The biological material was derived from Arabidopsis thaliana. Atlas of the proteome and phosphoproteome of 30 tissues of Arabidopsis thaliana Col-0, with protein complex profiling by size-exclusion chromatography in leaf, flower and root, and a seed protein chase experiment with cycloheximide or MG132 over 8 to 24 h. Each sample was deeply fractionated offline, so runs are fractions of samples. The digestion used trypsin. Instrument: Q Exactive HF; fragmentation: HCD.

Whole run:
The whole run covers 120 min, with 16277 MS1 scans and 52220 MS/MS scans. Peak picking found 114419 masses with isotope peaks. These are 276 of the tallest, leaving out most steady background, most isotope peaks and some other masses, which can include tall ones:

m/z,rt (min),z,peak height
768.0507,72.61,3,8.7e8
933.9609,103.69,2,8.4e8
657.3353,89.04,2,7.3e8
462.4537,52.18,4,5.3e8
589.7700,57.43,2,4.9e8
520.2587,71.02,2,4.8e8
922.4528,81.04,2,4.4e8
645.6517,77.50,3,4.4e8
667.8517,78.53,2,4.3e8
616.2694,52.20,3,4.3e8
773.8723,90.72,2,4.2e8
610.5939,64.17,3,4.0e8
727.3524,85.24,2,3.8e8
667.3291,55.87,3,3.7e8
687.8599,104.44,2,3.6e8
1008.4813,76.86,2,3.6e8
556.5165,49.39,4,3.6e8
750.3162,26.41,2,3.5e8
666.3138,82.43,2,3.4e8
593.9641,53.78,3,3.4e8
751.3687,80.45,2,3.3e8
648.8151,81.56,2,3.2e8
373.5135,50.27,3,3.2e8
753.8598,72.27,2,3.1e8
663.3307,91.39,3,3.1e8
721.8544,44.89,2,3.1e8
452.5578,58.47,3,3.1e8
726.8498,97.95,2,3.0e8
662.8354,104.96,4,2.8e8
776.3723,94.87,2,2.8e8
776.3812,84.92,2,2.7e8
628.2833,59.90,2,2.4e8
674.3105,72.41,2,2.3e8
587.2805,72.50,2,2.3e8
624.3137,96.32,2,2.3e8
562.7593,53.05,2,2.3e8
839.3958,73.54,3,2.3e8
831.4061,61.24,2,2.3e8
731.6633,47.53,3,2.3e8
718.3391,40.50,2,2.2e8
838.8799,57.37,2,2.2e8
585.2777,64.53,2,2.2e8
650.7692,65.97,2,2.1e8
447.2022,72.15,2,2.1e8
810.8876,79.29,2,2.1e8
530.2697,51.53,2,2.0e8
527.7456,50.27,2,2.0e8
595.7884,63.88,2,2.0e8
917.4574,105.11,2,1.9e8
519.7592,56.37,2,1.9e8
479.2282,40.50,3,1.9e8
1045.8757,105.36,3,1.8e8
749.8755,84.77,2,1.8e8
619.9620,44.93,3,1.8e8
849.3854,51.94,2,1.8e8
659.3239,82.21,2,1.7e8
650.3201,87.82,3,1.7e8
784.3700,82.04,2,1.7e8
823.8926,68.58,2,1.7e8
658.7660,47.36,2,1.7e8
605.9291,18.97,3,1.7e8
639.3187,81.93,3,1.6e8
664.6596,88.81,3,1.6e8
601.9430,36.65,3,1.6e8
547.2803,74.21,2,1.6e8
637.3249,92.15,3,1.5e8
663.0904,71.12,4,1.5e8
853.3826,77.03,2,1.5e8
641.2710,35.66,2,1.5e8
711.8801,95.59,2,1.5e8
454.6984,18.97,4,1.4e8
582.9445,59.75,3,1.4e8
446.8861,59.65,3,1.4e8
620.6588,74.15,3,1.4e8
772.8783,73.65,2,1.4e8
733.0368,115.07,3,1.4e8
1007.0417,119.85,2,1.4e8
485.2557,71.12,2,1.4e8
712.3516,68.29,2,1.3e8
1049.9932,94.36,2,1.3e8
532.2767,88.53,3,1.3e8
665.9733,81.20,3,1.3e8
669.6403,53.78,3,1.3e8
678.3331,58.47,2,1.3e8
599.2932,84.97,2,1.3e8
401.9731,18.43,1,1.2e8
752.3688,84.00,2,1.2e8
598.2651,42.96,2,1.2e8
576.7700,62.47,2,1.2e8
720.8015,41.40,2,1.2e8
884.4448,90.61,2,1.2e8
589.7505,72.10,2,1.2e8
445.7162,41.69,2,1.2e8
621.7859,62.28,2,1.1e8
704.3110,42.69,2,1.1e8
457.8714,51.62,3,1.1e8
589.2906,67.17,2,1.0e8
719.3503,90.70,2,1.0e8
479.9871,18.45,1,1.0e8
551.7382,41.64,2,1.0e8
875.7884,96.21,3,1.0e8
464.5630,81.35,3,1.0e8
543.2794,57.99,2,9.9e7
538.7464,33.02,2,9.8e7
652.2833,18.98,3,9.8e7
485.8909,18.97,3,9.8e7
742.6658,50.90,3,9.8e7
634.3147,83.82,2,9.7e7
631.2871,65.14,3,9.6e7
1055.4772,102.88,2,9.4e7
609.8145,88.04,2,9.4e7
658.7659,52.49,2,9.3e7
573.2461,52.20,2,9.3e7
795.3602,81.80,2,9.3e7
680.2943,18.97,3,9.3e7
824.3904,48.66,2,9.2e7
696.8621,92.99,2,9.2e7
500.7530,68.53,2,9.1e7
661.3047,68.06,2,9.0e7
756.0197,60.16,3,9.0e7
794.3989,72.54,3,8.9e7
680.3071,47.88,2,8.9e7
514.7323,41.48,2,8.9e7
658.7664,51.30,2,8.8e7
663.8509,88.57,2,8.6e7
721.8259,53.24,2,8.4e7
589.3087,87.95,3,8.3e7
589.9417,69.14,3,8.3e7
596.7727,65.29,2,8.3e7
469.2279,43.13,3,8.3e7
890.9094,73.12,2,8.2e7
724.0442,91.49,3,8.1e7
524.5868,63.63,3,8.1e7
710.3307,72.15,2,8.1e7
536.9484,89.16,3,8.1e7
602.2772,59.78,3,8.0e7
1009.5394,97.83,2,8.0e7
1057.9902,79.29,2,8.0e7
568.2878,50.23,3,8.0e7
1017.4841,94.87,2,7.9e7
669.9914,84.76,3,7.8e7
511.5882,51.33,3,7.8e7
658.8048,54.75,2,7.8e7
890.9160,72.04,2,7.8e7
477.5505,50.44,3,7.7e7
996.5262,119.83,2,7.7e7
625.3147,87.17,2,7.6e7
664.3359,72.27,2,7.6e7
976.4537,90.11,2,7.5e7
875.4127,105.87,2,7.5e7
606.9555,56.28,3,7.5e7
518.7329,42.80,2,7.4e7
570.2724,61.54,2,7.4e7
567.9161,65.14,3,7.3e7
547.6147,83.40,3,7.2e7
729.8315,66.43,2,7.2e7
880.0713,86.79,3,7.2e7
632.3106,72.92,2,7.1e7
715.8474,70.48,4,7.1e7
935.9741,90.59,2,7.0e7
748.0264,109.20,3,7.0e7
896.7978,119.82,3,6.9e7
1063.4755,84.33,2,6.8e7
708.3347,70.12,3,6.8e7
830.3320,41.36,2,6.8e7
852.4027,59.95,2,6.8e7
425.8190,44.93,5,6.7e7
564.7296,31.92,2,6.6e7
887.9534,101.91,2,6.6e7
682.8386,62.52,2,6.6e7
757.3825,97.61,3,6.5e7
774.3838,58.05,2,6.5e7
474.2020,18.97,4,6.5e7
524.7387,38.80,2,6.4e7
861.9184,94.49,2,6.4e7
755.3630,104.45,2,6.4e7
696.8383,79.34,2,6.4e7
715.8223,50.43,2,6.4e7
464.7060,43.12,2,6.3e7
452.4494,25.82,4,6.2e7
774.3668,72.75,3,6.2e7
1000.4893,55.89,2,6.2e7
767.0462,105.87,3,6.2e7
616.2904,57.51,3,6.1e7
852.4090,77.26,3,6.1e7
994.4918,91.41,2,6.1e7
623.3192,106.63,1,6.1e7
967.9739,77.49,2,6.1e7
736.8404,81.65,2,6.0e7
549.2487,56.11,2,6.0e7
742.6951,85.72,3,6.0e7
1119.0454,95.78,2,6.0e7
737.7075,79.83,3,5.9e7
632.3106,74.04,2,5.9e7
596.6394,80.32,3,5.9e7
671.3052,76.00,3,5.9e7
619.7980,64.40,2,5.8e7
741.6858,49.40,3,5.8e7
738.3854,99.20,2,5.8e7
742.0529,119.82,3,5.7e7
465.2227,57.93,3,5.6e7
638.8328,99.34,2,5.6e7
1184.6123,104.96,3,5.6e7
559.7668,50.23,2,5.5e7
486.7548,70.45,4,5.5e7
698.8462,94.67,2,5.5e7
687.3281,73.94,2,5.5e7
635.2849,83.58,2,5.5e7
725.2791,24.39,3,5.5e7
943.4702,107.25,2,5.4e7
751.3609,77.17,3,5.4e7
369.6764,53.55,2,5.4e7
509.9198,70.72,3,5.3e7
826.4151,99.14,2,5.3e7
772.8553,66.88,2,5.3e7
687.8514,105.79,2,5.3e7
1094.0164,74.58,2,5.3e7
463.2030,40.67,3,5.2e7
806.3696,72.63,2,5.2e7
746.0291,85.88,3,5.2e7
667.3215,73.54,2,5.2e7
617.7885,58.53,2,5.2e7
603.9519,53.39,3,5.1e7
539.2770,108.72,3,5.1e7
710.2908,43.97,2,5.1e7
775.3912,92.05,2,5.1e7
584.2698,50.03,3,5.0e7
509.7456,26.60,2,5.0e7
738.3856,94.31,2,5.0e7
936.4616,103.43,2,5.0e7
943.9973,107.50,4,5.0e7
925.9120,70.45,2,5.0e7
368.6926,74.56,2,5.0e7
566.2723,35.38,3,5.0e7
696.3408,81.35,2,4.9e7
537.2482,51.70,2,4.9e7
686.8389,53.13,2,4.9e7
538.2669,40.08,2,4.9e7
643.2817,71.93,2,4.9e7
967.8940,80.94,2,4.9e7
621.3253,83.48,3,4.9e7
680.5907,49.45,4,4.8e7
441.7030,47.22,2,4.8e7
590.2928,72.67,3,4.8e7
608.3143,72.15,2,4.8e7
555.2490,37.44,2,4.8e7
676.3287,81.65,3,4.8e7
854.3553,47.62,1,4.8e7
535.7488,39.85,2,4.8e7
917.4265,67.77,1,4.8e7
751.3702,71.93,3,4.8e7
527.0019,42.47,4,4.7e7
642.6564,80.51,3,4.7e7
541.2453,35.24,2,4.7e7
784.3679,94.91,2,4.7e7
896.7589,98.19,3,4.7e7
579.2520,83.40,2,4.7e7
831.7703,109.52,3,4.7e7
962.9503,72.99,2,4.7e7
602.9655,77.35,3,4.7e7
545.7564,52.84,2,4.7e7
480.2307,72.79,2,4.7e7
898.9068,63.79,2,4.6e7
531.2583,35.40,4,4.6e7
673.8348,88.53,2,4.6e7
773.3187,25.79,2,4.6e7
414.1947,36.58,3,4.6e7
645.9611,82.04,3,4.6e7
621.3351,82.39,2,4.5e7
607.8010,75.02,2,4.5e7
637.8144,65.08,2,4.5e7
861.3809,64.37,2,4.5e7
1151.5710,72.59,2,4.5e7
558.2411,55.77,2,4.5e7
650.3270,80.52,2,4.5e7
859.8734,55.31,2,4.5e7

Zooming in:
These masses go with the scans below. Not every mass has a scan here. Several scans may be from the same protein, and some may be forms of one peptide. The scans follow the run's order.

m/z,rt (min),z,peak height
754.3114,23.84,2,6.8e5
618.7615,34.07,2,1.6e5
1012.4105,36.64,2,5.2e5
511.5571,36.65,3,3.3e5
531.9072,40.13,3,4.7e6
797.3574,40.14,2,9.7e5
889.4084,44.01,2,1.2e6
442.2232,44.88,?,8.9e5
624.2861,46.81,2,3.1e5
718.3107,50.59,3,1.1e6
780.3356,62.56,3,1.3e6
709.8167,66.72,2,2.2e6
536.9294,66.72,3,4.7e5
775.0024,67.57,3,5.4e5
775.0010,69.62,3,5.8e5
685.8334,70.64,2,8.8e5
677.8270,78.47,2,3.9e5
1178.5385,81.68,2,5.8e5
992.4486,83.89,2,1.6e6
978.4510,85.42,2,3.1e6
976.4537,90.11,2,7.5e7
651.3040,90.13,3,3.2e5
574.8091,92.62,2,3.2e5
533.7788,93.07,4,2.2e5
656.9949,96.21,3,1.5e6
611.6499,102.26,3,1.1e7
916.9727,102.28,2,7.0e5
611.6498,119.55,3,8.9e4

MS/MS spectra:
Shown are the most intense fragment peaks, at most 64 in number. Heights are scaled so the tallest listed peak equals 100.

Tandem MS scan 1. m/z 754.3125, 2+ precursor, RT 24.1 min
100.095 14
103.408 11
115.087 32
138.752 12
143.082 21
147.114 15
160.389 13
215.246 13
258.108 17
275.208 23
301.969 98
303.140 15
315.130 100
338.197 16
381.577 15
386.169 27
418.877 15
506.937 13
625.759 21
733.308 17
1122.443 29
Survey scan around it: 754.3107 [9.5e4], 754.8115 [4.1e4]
Possible sequences:
  [+43.0058]-VDGAGSDDEDNDKK (confidence 0.40)
Explained peaks: a1 = 115.09; b1 = 143.08; y1 = 147.11; b2 = 258.11; y2 = 275.21; b3 = 315.13; b4 = 386.17; y12++ = 625.76; y10 = 1122.44

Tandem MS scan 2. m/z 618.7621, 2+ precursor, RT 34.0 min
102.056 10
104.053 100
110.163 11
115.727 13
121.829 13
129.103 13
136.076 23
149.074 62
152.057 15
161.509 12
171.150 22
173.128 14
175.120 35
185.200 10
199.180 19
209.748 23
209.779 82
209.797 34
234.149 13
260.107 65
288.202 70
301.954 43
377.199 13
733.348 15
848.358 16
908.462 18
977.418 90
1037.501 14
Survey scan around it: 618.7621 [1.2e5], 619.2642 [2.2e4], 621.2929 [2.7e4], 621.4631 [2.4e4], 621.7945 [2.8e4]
Possible sequences:
  MQEDNTDDLR (confidence 0.99)
Explained peaks: E immonium = 102.06; M immonium = 104.05; y1 = 175.12; b2 = 260.11; y2 = 288.20; y6 = 733.35; y8 = 977.42

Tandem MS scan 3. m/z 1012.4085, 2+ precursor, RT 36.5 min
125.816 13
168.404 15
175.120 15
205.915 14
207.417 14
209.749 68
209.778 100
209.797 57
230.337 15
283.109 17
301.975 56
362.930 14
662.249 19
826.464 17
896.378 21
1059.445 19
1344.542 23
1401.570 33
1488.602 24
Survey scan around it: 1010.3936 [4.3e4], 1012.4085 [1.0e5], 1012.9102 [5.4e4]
Possible sequences:
  SGGGGGYSGGGGGGYSGGGGGGYER (confidence 0.90)
Explained peaks: y1 = 175.12; b9-H2O = 662.25; y10 = 896.38; y11 = 1059.45; y16 = 1344.54; y17 = 1401.57; y18 = 1488.60

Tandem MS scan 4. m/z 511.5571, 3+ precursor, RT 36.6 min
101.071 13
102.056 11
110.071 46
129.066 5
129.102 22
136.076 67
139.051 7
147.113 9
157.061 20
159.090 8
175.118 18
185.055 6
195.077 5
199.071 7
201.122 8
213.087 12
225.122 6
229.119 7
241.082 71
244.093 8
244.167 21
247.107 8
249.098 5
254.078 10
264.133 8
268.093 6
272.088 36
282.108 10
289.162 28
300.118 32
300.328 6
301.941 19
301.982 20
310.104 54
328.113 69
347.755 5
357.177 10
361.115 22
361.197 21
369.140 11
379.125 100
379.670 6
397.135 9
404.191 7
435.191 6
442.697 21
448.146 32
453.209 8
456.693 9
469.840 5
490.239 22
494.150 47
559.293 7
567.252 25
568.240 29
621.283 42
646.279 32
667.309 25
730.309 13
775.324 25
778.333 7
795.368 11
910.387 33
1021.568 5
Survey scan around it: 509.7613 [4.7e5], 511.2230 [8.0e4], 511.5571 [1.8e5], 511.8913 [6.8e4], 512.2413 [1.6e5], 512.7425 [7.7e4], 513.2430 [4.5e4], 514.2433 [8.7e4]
Possible sequences:
  ATSRDDEHMEWR (confidence 0.99)
Explained peaks: E immonium = 102.06; H immonium = 110.07; W immonium = 159.09; y1 = 175.12; y2 = 361.20; y5++ = 379.67; y6-H2O++ = 435.19; b8++ = 456.69; y3 = 490.24; y4 = 621.28; b6 = 646.28; b7 = 775.32

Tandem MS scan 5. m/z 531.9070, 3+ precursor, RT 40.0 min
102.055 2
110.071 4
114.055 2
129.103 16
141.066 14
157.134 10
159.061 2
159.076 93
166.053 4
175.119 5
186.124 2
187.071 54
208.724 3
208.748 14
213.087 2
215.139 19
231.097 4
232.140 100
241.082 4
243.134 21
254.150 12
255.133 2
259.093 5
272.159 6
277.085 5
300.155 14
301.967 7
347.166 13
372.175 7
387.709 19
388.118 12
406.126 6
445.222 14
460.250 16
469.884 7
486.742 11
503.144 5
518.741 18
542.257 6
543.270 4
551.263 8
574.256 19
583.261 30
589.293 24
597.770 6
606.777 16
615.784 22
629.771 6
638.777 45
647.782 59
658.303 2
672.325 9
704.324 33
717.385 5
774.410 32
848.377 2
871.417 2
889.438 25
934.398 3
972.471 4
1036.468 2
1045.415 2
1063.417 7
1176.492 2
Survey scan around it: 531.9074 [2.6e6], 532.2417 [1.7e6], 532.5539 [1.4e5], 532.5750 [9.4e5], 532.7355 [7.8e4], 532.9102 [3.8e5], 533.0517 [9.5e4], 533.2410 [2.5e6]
Possible sequences:
  DAIEEM[+15.9949]N[+0.9840]GKELDGR (confidence 0.99)
Explained peaks: E immonium = 102.06; a2 = 159.08; y1 = 175.12; GK internal = 186.12; b2 = 187.07; IE-CO internal = 215.14; EE-CO internal = 231.10; y2 = 232.14; EE-H2O internal = 241.08; IE internal = 243.13; EE internal = 259.09; a3 = 272.16; EM[+15.9949] internal = 277.09; b3 = 300.16; y3 = 347.17; IEE internal = 372.18; y7++ = 387.71; EEM[+15.9949]-H2O internal = 388.12; EEM[+15.9949] internal = 406.13; y8++ = 445.22; y4 = 460.25; y12+++ = 469.88; y9-CH4SO++ = 486.74; y9++ = 518.74; y10-CH4SO++ = 551.26; y10-H2O++ = 574.26; y10++ = 583.26; y5 = 589.29; y11-CH4SO++ = 615.78; y11-H2O++ = 638.78; y11++ = 647.78; y12-CH4SO++ = 672.33; y12++ = 704.32; y6 = 717.39; y7 = 774.41; y8 = 889.44; y9-CH4SO = 972.47; y9 = 1036.47

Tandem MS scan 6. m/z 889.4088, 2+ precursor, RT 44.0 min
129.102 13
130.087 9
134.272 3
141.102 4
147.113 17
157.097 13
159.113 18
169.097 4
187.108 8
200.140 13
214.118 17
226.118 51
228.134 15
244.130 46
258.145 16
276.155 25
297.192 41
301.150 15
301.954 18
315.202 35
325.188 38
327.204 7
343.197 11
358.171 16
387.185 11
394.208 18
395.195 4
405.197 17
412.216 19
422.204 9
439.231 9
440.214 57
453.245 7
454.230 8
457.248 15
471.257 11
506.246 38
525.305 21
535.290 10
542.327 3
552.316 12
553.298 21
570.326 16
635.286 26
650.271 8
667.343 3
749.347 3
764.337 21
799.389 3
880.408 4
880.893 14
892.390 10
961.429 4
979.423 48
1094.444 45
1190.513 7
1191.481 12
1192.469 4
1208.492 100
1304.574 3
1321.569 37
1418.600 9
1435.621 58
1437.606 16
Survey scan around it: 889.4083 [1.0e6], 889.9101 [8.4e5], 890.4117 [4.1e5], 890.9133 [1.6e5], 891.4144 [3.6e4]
Possible sequences:
  VGSVNLNDSQEETEEK (confidence 0.99)
Explained peaks: a2 = 129.10; y1-NH3 = 130.09; y1 = 147.11; b2 = 157.10; SV-CO internal = 159.11; SV-H2O internal = 169.10; SV internal = 187.11; NL-CO internal = 200.14; VN internal = 214.12; b3-H2O = 226.12; NL internal = 228.13; b3 = 244.13; y2-H2O = 258.15; y2 = 276.16; SVN internal = 301.15; a4 = 315.20; b4-H2O = 325.19; VNL internal = 327.20; b4 = 343.20; GSVN internal = 358.17; y3-H2O = 387.19; y3 = 405.20; b5-H2O = 439.23; b5-NH3 = 440.21; b5 = 457.25; y4 = 506.25; a6 = 542.33; b6-H2O = 552.32; b6-NH3 = 553.30; b6 = 570.33; y5 = 635.29; b7-NH3 = 667.34; y6 = 764.34; b8 = 799.39; p-H2O++ = 880.41; p-NH3++ = 880.89; y7 = 892.39; y8 = 979.42; y9 = 1094.44; y10-NH3 = 1191.48; y10 = 1208.49; y11 = 1321.57; y12-NH3 = 1418.60; y12 = 1435.62

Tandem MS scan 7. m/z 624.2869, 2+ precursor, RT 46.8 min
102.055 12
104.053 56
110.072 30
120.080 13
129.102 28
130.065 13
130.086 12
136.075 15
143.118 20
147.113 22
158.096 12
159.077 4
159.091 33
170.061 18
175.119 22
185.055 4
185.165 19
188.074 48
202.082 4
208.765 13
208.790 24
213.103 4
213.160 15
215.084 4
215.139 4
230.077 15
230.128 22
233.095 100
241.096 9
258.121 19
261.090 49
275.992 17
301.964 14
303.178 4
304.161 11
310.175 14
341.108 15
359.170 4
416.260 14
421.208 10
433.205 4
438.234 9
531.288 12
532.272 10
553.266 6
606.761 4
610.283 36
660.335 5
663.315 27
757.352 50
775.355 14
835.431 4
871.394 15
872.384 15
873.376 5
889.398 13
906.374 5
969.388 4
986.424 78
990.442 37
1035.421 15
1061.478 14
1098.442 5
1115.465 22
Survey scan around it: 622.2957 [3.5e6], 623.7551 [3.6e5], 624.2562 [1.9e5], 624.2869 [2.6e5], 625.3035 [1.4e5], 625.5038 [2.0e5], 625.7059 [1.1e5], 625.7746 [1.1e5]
Possible sequences:
  WATNDEDLQR (confidence 0.99)
Explained peaks: E immonium = 102.06; W immonium = 159.09; y1 = 175.12; a2 = 230.13; b2 = 258.12; y2 = 303.18; b3 = 359.17; y3 = 416.26; y4 = 531.29; y5 = 660.34; y6-H2O = 757.35; y6 = 775.36; y7-H2O = 871.39; y7-NH3 = 872.38; y7 = 889.40; y8 = 990.44; y9 = 1061.48

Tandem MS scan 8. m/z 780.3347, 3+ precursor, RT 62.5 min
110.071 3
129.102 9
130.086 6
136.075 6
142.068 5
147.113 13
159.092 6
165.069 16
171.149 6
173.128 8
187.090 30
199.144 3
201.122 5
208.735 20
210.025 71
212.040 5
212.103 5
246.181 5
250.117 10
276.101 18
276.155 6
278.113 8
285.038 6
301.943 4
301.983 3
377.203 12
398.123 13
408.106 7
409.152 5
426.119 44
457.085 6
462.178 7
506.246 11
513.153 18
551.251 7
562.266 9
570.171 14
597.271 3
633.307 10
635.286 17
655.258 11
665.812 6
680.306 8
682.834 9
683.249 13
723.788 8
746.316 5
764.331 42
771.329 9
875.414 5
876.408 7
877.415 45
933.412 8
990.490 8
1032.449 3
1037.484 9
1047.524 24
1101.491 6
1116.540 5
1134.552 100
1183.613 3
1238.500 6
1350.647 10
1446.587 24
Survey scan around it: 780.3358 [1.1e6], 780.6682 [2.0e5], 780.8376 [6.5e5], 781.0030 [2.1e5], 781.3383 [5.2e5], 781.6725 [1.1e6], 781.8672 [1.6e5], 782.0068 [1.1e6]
Possible sequences:
  M[+15.9949]QWYAFHEEPAGGADAPNGM[+15.9949]K (confidence 0.90)
Explained peaks: H immonium = 110.07; y1-H2O = 129.10; y1-NH3 = 130.09; Y immonium = 136.08; y1 = 147.11; W immonium = 159.09; b2-CH4SO = 212.10; b2 = 276.10; b3 = 462.18; y12++ = 551.25; y5 = 562.27; y6 = 633.31; y14++ = 680.31; b12-NH3++ = 723.79; y10 = 933.41; y19++ = 1032.45; y12 = 1101.49; b9 = 1238.50; b12-NH3 = 1446.59

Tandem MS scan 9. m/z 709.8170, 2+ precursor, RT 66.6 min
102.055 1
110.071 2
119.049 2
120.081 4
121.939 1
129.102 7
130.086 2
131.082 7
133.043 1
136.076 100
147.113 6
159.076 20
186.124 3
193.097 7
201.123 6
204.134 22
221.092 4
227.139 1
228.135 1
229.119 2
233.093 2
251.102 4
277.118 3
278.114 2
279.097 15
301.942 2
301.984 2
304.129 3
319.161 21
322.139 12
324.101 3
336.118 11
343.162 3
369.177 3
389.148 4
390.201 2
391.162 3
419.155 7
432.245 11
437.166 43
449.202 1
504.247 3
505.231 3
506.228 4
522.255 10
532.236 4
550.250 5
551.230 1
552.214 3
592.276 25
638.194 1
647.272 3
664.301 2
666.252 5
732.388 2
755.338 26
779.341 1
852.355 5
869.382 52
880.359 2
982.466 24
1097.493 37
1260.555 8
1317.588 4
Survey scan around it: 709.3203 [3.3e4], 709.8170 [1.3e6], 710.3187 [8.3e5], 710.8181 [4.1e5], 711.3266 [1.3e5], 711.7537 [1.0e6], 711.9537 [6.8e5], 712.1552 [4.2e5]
Possible sequences:
  TGYDINYC[+57.0215]LDGK (confidence 0.99)
Explained peaks: y1-H2O = 129.10; y1-NH3 = 130.09; a2 = 131.08; C(cam) immonium = 133.04; Y immonium = 136.08; y1 = 147.11; b2 = 159.08; y2-H2O = 186.12; GY-CO internal = 193.10; DI-CO internal = 201.12; y2 = 204.13; GY internal = 221.09; IN internal = 228.14; DI internal = 229.12; YD-CO internal = 251.10; NY internal = 278.11; YD internal = 279.10; b3-H2O = 304.13; y3 = 319.16; b3 = 322.14; YC[+57.0215] internal = 324.10; GYD internal = 336.12; DIN internal = 343.16; C[+57.0215]LD internal = 389.15; b4-H2O = 419.16; y4 = 432.25; b4 = 437.17; GYDI internal = 449.20; YDIN internal = 506.23; a5 = 522.26; b5-H2O = 532.24; b5 = 550.25; INYC[+57.0215] internal = 551.23; YC[+57.0215]LD internal = 552.21; y5 = 592.28; b6-NH3 = 647.27; y6 = 755.34; y7-NH3 = 852.36; y7 = 869.38; y8 = 982.47; y9 = 1097.49; y10 = 1260.56; y11 = 1317.59

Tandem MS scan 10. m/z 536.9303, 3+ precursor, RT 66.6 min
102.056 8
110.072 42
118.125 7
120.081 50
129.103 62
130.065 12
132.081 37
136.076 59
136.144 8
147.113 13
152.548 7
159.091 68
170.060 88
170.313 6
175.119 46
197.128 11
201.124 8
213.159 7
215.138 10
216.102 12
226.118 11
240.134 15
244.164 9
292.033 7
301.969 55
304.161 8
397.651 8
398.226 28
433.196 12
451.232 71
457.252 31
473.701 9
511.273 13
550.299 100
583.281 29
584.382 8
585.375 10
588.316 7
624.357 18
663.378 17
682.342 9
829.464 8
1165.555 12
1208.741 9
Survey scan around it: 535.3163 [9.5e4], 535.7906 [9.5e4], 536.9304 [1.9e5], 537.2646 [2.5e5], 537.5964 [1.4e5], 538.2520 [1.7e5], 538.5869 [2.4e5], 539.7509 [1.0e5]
Possible sequences:
  WEKPEEM[+15.9949]IVFER (confidence 0.99)
Explained peaks: E immonium = 102.06; F immonium = 120.08; W immonium = 159.09; y1 = 175.12; y3++ = 226.12; y2 = 304.16; y3 = 451.23; b7++ = 473.70; y4 = 550.30; y9++ = 583.28; y5 = 663.38; y9 = 1165.56

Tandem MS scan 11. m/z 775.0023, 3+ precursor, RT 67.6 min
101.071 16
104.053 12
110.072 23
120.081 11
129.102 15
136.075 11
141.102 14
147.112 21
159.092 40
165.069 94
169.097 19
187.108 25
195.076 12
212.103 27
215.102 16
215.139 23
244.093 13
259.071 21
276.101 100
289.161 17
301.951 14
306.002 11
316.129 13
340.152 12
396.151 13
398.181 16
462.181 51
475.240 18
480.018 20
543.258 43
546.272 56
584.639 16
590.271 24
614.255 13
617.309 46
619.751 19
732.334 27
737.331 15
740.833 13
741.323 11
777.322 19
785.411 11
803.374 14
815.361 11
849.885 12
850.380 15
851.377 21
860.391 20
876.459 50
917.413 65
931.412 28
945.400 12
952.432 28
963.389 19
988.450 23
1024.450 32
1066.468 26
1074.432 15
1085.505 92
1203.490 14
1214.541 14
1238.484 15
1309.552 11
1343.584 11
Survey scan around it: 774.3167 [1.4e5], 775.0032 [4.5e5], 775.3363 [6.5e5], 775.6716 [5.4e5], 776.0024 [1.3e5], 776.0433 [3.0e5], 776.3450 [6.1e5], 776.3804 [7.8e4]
Relative to scan 8, this peptide measures about 16.00 Da lighter. Recurring here: scan 8's b2, b3, b9 and y1. Moved by the same mass, divided by the ion's charge: that scan's y5 to 546.27, y6 to 617.31, y10 to 917.41, y12 to 1085.51, y12++ to 543.26.
Possible sequences:
  M[+15.9949]QWYAFHEEPAGGADAPNGMK (confidence 0.99)
Explained peaks: Q immonium = 101.07; M immonium = 104.05; H immonium = 110.07; F immonium = 120.08; y1-H2O = 129.10; Y immonium = 136.08; PA-CO internal = 141.10; y1 = 147.11; W immonium = 159.09; PA internal = 169.10; b2-CH4SO = 212.10; GAD internal = 244.09; b2-NH3 = 259.07; b2 = 276.10; HEE internal = 396.15; b3-CH4SO = 398.18; b3 = 462.18; y12++ = 543.26; y5 = 546.27; y6 = 617.31; b9++ = 619.75; y7 = 732.33; y15++ = 740.83; y8 = 803.37; y17++ = 849.89; y17++ isotope = 850.38; y9 = 860.39; y10 = 917.41; y18++ = 931.41; b7-NH3 = 963.39; y11 = 988.45; y19++ = 1024.45; y12 = 1085.51; y13 = 1214.54; b9 = 1238.48; y14 = 1343.58

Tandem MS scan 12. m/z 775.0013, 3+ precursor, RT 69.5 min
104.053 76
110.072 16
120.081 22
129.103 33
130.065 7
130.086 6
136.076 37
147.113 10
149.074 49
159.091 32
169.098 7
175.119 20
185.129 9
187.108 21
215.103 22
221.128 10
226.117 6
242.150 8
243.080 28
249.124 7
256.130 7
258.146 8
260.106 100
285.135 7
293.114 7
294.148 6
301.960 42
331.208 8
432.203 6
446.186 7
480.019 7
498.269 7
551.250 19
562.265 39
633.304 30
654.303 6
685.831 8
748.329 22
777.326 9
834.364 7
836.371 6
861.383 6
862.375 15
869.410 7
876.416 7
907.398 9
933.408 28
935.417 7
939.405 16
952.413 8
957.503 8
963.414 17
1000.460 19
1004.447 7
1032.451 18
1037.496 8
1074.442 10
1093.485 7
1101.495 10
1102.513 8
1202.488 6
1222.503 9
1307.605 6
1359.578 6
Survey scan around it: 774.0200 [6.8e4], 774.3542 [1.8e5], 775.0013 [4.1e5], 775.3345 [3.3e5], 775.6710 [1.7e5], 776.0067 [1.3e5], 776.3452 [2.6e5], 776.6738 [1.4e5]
Compared with scan 8, the neutral mass is about 16.00 Da lighter. Shared peaks include that scan's y1, y5, y6, y10, y12, y12++ and y19++. Shifted by that mass: that scan's b2 to 260.11, b3 to 446.19, b9 to 1222.50.
Possible sequences:
  MQWYAFHEEPAGGADAPNGM[+15.9949]K (confidence 0.99)
Explained peaks: M immonium = 104.05; H immonium = 110.07; F immonium = 120.08; y1-H2O = 129.10; y1-NH3 = 130.09; Y immonium = 136.08; y1 = 147.11; W immonium = 159.09; PA internal = 169.10; PAG internal = 226.12; b2-NH3 = 243.08; b2 = 260.11; FH internal = 285.14; y2 = 294.15; b3 = 446.19; y5-CH4SO = 498.27; y12++ = 551.25; y5 = 562.27; y6 = 633.30; y7 = 748.33; y10-CH4SO = 869.41; y10 = 933.41; y18++ = 939.41; y11 = 1004.45; y19++ = 1032.45; y12-CH4SO = 1037.50; y12 = 1101.50; b9 = 1222.50; y14 = 1359.58

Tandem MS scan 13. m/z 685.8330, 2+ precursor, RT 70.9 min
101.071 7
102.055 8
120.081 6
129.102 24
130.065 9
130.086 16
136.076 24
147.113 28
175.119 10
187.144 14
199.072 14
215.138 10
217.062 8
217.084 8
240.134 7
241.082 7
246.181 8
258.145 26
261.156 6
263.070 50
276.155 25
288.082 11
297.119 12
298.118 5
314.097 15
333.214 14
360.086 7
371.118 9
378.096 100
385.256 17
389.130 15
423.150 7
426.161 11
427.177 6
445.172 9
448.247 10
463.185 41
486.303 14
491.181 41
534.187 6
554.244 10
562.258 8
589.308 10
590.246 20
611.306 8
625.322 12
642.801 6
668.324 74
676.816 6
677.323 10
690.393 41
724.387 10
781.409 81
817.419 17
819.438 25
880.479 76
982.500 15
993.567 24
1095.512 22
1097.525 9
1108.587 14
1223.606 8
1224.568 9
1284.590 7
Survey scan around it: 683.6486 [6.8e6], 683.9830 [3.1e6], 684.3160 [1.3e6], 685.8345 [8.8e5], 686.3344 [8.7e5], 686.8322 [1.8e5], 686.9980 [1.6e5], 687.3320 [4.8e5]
Possible sequences:
  M[+15.9949]DDIVLGYDSVK (confidence 0.90)
Explained peaks: y1-H2O = 129.10; y1-NH3 = 130.09; Y immonium = 136.08; y1 = 147.11; b2-CH4SO = 199.07; y2 = 246.18; b2 = 263.07; b3-CH4SO = 314.10; y3 = 333.21; b3-H2O = 360.09; b3 = 378.10; GYDS internal = 423.15; a4 = 463.19; b4 = 491.18; a5 = 562.26; b5 = 590.25; y5 = 611.31; y6 = 668.32; p-NH3++ = 677.32; y7 = 781.41; y8 = 880.48; y9 = 993.57; y10 = 1108.59; y11 = 1223.61
Another precursor seems to contribute: RIGFDLDYDEK, 2+, precursor 685.83. Ions: y2 = 276.16; y4 = 554.24; b5 = 589.31; b7 = 817.42; b9 = 1095.51

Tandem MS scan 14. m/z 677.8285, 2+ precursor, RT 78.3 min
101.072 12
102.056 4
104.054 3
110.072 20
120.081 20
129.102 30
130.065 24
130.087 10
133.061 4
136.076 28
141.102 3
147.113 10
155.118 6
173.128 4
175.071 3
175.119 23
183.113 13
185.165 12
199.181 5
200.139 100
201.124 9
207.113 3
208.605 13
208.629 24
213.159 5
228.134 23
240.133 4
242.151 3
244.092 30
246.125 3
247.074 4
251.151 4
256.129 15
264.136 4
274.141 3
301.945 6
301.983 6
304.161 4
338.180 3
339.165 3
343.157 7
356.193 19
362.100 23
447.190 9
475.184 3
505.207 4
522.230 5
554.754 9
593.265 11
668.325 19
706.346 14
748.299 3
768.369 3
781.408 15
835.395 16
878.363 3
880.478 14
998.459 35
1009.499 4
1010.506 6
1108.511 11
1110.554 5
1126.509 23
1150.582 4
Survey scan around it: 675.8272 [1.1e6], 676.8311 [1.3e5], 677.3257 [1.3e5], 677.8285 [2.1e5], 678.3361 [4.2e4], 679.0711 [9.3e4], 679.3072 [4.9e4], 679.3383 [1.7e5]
Against scan 13, this peptide measures about 16.01 Da lighter. The peaks in common include that scan's y1, y6, y7 and y8. Moved by the same mass: scan 13's b4 to 475.18.
Possible sequences:
  MDDIVLGYDSVK (confidence 0.90)
Explained peaks: M immonium = 104.05; y1-H2O = 129.10; y1-NH3 = 130.09; Y immonium = 136.08; y1 = 147.11; b2 = 247.07; b3 = 362.10; a4 = 447.19; b4 = 475.18; y6 = 668.33; y7 = 781.41; y8 = 880.48

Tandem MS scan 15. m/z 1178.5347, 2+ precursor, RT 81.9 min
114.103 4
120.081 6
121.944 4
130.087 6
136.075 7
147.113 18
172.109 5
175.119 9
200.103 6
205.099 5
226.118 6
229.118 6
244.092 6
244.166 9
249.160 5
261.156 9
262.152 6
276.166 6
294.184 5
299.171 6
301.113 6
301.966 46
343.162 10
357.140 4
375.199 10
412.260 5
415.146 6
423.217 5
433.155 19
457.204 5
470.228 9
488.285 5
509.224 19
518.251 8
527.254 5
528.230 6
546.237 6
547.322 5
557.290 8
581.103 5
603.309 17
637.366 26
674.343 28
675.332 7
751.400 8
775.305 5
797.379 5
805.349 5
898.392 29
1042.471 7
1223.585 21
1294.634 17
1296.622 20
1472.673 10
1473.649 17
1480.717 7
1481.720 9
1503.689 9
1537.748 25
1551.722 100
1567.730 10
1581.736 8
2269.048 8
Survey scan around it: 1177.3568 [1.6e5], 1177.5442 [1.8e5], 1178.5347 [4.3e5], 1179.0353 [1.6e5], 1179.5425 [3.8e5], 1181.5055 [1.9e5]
Possible sequences:
  TTDDINDTWASM[+15.9949]TTIADLNNK (confidence 0.99)
Explained peaks: y1-NH3 = 130.09; y1 = 147.11; y2 = 261.16; DIN internal = 343.16; y3 = 375.20; b4-H2O = 415.15; b4 = 433.16; DLNN internal = 457.20; y4 = 488.29; b5-H2O = 528.23; b5 = 546.24; y5 = 603.31; y6 = 674.34; b7 = 775.31; y11 = 1223.59; y12 = 1294.63; y13 = 1480.72; y13 isotope = 1481.72; y14 = 1581.74

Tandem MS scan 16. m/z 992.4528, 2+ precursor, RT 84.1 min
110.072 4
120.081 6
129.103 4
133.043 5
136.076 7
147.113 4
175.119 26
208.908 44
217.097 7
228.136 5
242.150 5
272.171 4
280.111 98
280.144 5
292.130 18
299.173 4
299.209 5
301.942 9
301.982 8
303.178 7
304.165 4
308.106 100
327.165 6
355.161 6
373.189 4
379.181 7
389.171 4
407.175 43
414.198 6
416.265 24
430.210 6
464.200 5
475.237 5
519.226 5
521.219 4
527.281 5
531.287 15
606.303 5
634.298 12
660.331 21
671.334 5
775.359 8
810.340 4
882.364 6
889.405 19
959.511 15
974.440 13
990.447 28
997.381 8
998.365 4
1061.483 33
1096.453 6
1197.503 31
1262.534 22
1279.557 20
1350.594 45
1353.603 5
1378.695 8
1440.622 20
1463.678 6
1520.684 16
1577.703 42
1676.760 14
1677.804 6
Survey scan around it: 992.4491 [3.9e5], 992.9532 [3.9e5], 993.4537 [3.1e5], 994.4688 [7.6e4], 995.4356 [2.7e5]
Relative to scan 7, this peptide measures about 736.33 Da heavier. Recurring here: that scan's y2, y3, y4, y5, y6, y7, y8 and y9.
Possible sequences:
  C[+57.0215]FVGGLAW[+31.9898]ATNDEDLQR (confidence 0.90)
Explained peaks: F immonium = 120.08; a1 = 133.04; y1 = 175.12; GGL internal = 228.14; LQ internal = 242.15; a2 = 280.11; GGLA internal = 299.17; y2 = 303.18; FVG internal = 304.17; b2 = 308.11; a3 = 379.18; b3 = 407.18; y3 = 416.27; b4 = 464.20; b5 = 521.22; y4 = 531.29; a6 = 606.30; b6 = 634.30; y5 = 660.33; y6 = 775.36; y7 = 889.41; y8 = 990.45; y9 = 1061.48; y10-NH3 = 1262.53; y10 = 1279.56; y11 = 1350.59; y12 = 1463.68; y13 = 1520.68; y14 = 1577.70

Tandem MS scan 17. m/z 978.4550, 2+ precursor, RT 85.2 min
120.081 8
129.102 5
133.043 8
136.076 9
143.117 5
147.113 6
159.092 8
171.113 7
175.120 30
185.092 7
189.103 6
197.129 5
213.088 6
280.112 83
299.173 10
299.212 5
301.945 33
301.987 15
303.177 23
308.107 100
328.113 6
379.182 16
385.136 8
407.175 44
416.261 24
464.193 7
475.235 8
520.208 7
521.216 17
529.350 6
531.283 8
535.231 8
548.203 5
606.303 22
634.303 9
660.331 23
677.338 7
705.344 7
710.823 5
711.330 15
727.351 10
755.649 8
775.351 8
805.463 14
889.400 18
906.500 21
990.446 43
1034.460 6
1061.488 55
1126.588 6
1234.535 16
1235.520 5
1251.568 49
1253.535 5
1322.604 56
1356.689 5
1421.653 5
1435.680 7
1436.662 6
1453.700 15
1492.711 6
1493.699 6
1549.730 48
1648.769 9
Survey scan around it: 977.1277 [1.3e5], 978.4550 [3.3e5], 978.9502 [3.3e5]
Relative to scan 16, the neutral mass is about 28.00 Da lighter. Recurring here: that scan's y2, y3, y4, y5, y6, y7, y8 and y9. Shifted by that mass: that scan's y10 to 1251.57, y11 to 1322.60, y12 to 1435.68, y13 to 1492.71, y14 to 1549.73.
Possible sequences:
  C[+57.0215]FVGGLAW[+3.9949]ATNDEDLQR (confidence 0.90)
Explained peaks: F immonium = 120.08; a1 = 133.04; GL-CO internal = 143.12; W immonium = 159.09; GL internal = 171.11; y1 = 175.12; a2 = 280.11; GGLA internal = 299.17; y2 = 303.18; b2 = 308.11; a3 = 379.18; b3 = 407.18; y3 = 416.26; b4 = 464.19; b5 = 521.22; y4 = 531.28; a6 = 606.30; b6 = 634.30; y5 = 660.33; b7 = 705.34; y6 = 775.35; y7 = 889.40; y8 = 990.45; y9 = 1061.49; y10-NH3 = 1234.54; y10 = 1251.57; y11 = 1322.60; y12 = 1435.68; y13 = 1492.71; y14 = 1549.73; y15 = 1648.77

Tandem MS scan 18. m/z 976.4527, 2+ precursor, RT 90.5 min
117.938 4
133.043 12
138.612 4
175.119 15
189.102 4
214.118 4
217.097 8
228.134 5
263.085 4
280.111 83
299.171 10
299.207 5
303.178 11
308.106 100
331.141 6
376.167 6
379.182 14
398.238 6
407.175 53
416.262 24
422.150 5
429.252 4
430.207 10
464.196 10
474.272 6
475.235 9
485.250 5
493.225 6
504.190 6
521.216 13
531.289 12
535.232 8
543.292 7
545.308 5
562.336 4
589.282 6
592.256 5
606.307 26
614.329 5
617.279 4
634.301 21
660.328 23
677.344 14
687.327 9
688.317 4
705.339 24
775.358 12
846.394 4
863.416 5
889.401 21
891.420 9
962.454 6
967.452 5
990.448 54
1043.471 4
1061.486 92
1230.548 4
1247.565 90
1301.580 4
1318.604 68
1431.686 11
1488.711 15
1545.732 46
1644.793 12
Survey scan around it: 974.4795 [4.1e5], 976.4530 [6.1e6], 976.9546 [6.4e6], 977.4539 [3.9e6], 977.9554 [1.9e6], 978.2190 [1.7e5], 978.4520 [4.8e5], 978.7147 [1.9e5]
Relative to scan 17, this peptide measures about 4.00 Da lighter. Shared peaks include that scan's y2, y3, y4, y5, y6, y7, y8 and y9. Shifted by that mass: that scan's y10 to 1247.57, y11 to 1318.60, y12 to 1431.69, y13 to 1488.71, y14 to 1545.73.
Possible sequences:
  C[+57.0215]FVGGLAWATNDEDLQR (confidence 0.99)
Explained peaks: a1 = 133.04; y1 = 175.12; VGG internal = 214.12; GGL internal = 228.13; a2 = 280.11; GGLA internal = 299.17; y2 = 303.18; b2 = 308.11; a3 = 379.18; b3 = 407.18; y3 = 416.26; AWAT internal = 430.21; b4 = 464.20; a5 = 493.23; b5 = 521.22; y4 = 531.29; a6 = 606.31; b6 = 634.30; y5 = 660.33; a7 = 677.34; b7-H2O = 687.33; b7 = 705.34; y6 = 775.36; y7 = 889.40; b8 = 891.42; b9 = 962.45; p-H2O++ = 967.45; y8 = 990.45; y9-H2O = 1043.47; y9 = 1061.49; y10-NH3 = 1230.55; y10 = 1247.57; y11-NH3 = 1301.58; y11 = 1318.60; y12 = 1431.69; y13 = 1488.71; y14 = 1545.73; y15 = 1644.79

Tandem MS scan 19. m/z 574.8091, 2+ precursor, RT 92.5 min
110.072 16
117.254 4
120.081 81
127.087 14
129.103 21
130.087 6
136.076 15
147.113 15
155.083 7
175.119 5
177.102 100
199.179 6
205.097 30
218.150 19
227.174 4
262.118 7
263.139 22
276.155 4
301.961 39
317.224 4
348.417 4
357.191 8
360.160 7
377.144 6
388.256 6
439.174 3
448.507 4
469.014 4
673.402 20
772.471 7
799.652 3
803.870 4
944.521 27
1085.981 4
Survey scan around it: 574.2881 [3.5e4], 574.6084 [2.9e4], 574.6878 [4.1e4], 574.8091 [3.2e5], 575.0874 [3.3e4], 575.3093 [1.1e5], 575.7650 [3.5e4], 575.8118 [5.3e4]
Possible sequences:
  GFGDVVWAVAK (confidence 0.99)
Explained peaks: F immonium = 120.08; y1-H2O = 129.10; y1-NH3 = 130.09; y1 = 147.11; a2 = 177.10; b2 = 205.10; y2 = 218.15; b3 = 262.12; VWA internal = 357.19; b4 = 377.14; y4 = 388.26; y6 = 673.40; y7 = 772.47; y9 = 944.52

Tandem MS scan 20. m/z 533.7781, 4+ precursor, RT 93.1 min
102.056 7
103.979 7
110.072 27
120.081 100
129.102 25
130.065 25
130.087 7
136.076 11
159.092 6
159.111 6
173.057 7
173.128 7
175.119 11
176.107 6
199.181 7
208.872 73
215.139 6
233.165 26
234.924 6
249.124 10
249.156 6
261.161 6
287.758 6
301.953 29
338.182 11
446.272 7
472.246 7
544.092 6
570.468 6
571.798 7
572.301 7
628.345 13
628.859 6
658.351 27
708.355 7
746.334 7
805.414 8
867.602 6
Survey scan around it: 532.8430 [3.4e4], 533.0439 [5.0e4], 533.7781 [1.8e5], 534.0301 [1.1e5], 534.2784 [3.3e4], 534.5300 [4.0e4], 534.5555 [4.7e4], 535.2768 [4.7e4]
Possible sequences:
  FTNWGASIISLHFPDKNGK (confidence 0.90)
Explained peaks: H immonium = 110.07; F immonium = 120.08; y1-H2O = 129.10; y1-NH3 = 130.09; W immonium = 159.09; b2 = 249.12; SLH internal = 338.18; y4 = 446.27; y10++ = 571.80; y10++ isotope = 572.30; y11++ = 628.35; y6 = 658.35; b7-H2O = 746.33; y7 = 805.41

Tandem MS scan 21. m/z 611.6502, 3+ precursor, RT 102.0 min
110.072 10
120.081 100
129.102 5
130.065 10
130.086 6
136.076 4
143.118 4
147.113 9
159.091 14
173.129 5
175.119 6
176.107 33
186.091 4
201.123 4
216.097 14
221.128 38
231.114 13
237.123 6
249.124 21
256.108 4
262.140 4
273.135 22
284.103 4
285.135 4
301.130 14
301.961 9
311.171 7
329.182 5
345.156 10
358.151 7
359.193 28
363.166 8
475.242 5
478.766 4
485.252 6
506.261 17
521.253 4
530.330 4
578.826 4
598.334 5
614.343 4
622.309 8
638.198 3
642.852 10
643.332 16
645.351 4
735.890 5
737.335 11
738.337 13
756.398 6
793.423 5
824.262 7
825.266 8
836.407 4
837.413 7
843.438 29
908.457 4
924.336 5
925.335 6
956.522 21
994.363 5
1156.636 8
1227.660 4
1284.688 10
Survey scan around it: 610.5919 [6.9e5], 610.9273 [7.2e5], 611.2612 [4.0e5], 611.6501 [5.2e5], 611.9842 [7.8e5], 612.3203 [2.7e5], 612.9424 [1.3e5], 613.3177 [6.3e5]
Against scan 20, this peptide measures about 299.15 Da lighter. Shared peaks include scan 20's b2. Shifted by that mass, divided by the ion's charge: that scan's y4 to 147.11 (y1 here), y6 to 359.19 (y3 here), y7 to 506.26 (y4 here), y11++ to 478.77 (y8++ here).
Possible sequences:
  FTNWGASIISLHFPDK (confidence 0.99)
Explained peaks: H immonium = 110.07; F immonium = 120.08; y1-H2O = 129.10; y1-NH3 = 130.09; y1 = 147.11; W immonium = 159.09; SI-CO internal = 173.13; SI internal = 201.12; TN internal = 216.10; a2 = 221.13; b2-H2O = 231.11; b2 = 249.12; y2 = 262.14; NW-CO internal = 273.14; HF internal = 285.14; NW internal = 301.13; GASI internal = 329.18; b3-H2O = 345.16; NWG internal = 358.15; y3 = 359.19; b3 = 363.17; y8++ = 478.77; SLHF internal = 485.25; y4 = 506.26; y10++ = 578.83; y11++ = 614.34; y12++ = 642.85; y13++ = 735.89; y6 = 756.40; y7 = 843.44; y8 = 956.52; y10 = 1156.64; y12 = 1284.69

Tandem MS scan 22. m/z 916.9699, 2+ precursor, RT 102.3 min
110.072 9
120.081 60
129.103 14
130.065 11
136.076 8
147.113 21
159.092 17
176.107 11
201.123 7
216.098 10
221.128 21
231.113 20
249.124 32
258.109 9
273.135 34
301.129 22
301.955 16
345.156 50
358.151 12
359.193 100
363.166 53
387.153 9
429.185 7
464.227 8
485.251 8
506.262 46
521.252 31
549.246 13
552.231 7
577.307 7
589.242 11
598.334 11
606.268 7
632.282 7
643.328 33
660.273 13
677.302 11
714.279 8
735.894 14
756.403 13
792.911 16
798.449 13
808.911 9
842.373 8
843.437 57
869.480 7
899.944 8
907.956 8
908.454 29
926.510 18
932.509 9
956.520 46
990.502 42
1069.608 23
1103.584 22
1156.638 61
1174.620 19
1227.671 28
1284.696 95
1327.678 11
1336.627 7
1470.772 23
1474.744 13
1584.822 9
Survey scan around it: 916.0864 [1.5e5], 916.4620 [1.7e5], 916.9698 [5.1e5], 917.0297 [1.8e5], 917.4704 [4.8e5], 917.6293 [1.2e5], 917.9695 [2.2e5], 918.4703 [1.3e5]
The same neutral mass as scan 21, at another charge and at about the same time. Recurring here: scan 21's y3, y4, y6, y7, y8, y10, y12 and y13++.
Possible sequences:
  FTNWGASIISLHFPDK (confidence 0.99)
Explained peaks: H immonium = 110.07; F immonium = 120.08; y1-H2O = 129.10; y1 = 147.11; W immonium = 159.09; SI internal = 201.12; TN internal = 216.10; a2 = 221.13; b2-H2O = 231.11; b2 = 249.12; NW-CO internal = 273.14; NW internal = 301.13; b3-H2O = 345.16; NWG internal = 358.15; y3 = 359.19; b3 = 363.17; NWGA internal = 429.19; SLHF internal = 485.25; y4 = 506.26; a4 = 521.25; b4 = 549.25; b5-NH3 = 589.24; b5 = 606.27; y5 = 643.33; b6-NH3 = 660.27; b6 = 677.30; y13++ = 735.89; y6 = 756.40; y14++ = 792.91; y7 = 843.44; p-H2O++ = 907.96; p-NH3++ = 908.45; y8 = 956.52; b9 = 990.50; y9 = 1069.61; y10 = 1156.64; y11 = 1227.67; y12 = 1284.70; b12 = 1327.68; y13 = 1470.77; b13 = 1474.74; y14 = 1584.82

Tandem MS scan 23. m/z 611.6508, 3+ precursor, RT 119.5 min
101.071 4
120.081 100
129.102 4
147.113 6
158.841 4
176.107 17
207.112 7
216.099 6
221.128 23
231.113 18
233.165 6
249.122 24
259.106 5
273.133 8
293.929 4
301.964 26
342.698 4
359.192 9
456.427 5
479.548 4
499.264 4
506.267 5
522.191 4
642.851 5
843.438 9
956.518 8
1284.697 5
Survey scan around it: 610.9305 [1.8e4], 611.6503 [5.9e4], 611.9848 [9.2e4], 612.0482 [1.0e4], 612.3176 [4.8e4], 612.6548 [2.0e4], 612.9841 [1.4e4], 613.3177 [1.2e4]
The same precursor as scan 21, but 18 min later. The peaks in common include scan 21's b2, y1, y3, y4, y7, y8, y12 and y12++.
Possible sequences:
  FTNWGASIISLHFPDK (confidence 0.90)
Explained peaks: F immonium = 120.08; y1-H2O = 129.10; y1 = 147.11; TN internal = 216.10; a2 = 221.13; b2-H2O = 231.11; b2 = 249.12; y3 = 359.19; y4 = 506.27; y12++ = 642.85; y7 = 843.44; y8 = 956.52; y12 = 1284.70

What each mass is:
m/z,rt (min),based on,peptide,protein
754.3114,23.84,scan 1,[+43.0058]-VDGAGSDDEDNDKK (only a guess),"Galactose mutarotase (A0A5S9Y493), if the peptide is right"
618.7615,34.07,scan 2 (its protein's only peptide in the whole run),MQEDNTDDLR,At1g47840 (rests on one peptide)
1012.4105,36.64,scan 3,SGGGGGYSGGGGGGYSGGGGGGYER,RBG8
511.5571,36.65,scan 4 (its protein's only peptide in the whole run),ATSRDDEHMEWR,PCFS4 (rests on one peptide)
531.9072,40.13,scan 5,DAIEEM[+15.9949]N[+0.9840]GKELDGR,RBG8
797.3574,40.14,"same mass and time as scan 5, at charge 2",DAIEEM[+15.9949]N[+0.9840]GKELDGR,RBG8
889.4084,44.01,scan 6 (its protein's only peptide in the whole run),VGSVNLNDSQEETEEK,MYOB2 (rests on one peptide)
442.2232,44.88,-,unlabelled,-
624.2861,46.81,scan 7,WATNDEDLQR,RBG8
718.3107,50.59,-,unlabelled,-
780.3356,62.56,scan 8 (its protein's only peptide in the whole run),M[+15.9949]QWYAFHEEPAGGADAPNGM[+15.9949]K,ZEP (rests on one peptide)
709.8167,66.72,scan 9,TGYDINYC[+57.0215]LDGK,Galactose mutarotase (A0A5S9Y493)
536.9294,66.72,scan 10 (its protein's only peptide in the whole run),WEKPEEM[+15.9949]IVFER,Flowering time control protein FCA (A0A5S9XUY3) (rests on one peptide)
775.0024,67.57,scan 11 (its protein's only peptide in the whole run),M[+15.9949]QWYAFHEEPAGGADAPNGMK,ZEP (rests on one peptide)
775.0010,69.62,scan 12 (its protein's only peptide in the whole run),MQWYAFHEEPAGGADAPNGM[+15.9949]K,ZEP (rests on one peptide)
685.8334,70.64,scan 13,M[+15.9949]DDIVLGYDSVK,Galactose mutarotase (A0A5S9Y493)
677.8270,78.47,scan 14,MDDIVLGYDSVK,Galactose mutarotase (A0A5S9Y493)
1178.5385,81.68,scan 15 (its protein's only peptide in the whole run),TTDDINDTWASM[+15.9949]TTIADLNNK,AGAL3 (rests on one peptide)
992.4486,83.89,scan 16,C[+57.0215]FVGGLAW[+31.9898]ATNDEDLQR,RBG8
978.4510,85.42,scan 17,C[+57.0215]FVGGLAW[+3.9949]ATNDEDLQR,RBG8
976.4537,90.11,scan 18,C[+57.0215]FVGGLAWATNDEDLQR,RBG8
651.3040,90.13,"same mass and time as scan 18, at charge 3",C[+57.0215]FVGGLAWATNDEDLQR,RBG8
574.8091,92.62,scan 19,GFGDVVWAVAK,Galactose mutarotase (A0A5S9Y493)
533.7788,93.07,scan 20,FTNWGASIISLHFPDKNGK,Galactose mutarotase (A0A5S9Y493)
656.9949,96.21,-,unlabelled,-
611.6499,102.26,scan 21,FTNWGASIISLHFPDK,Galactose mutarotase (A0A5S9Y493)
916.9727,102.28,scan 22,FTNWGASIISLHFPDK,Galactose mutarotase (A0A5S9Y493)
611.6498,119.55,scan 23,FTNWGASIISLHFPDK,Galactose mutarotase (A0A5S9Y493)

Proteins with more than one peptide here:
- Scans 3, 5, 7, 16, 17 and 18: 4 peptides of Glycine-rich RNA-binding protein 8 (RBG8, Q03251). These scans cover residues 8-24, 62-75 and 103-127 of its 169 residues.
- Scans 9, 13, 14, 19, 20, 21, 22 and 23: 5 peptides of Galactose mutarotase (C24_LOCUS22174, A0A5S9Y493). These scans cover residues 176-206, 255-265 and 389-400 of its 492 residues. Scan 1 may belong here too.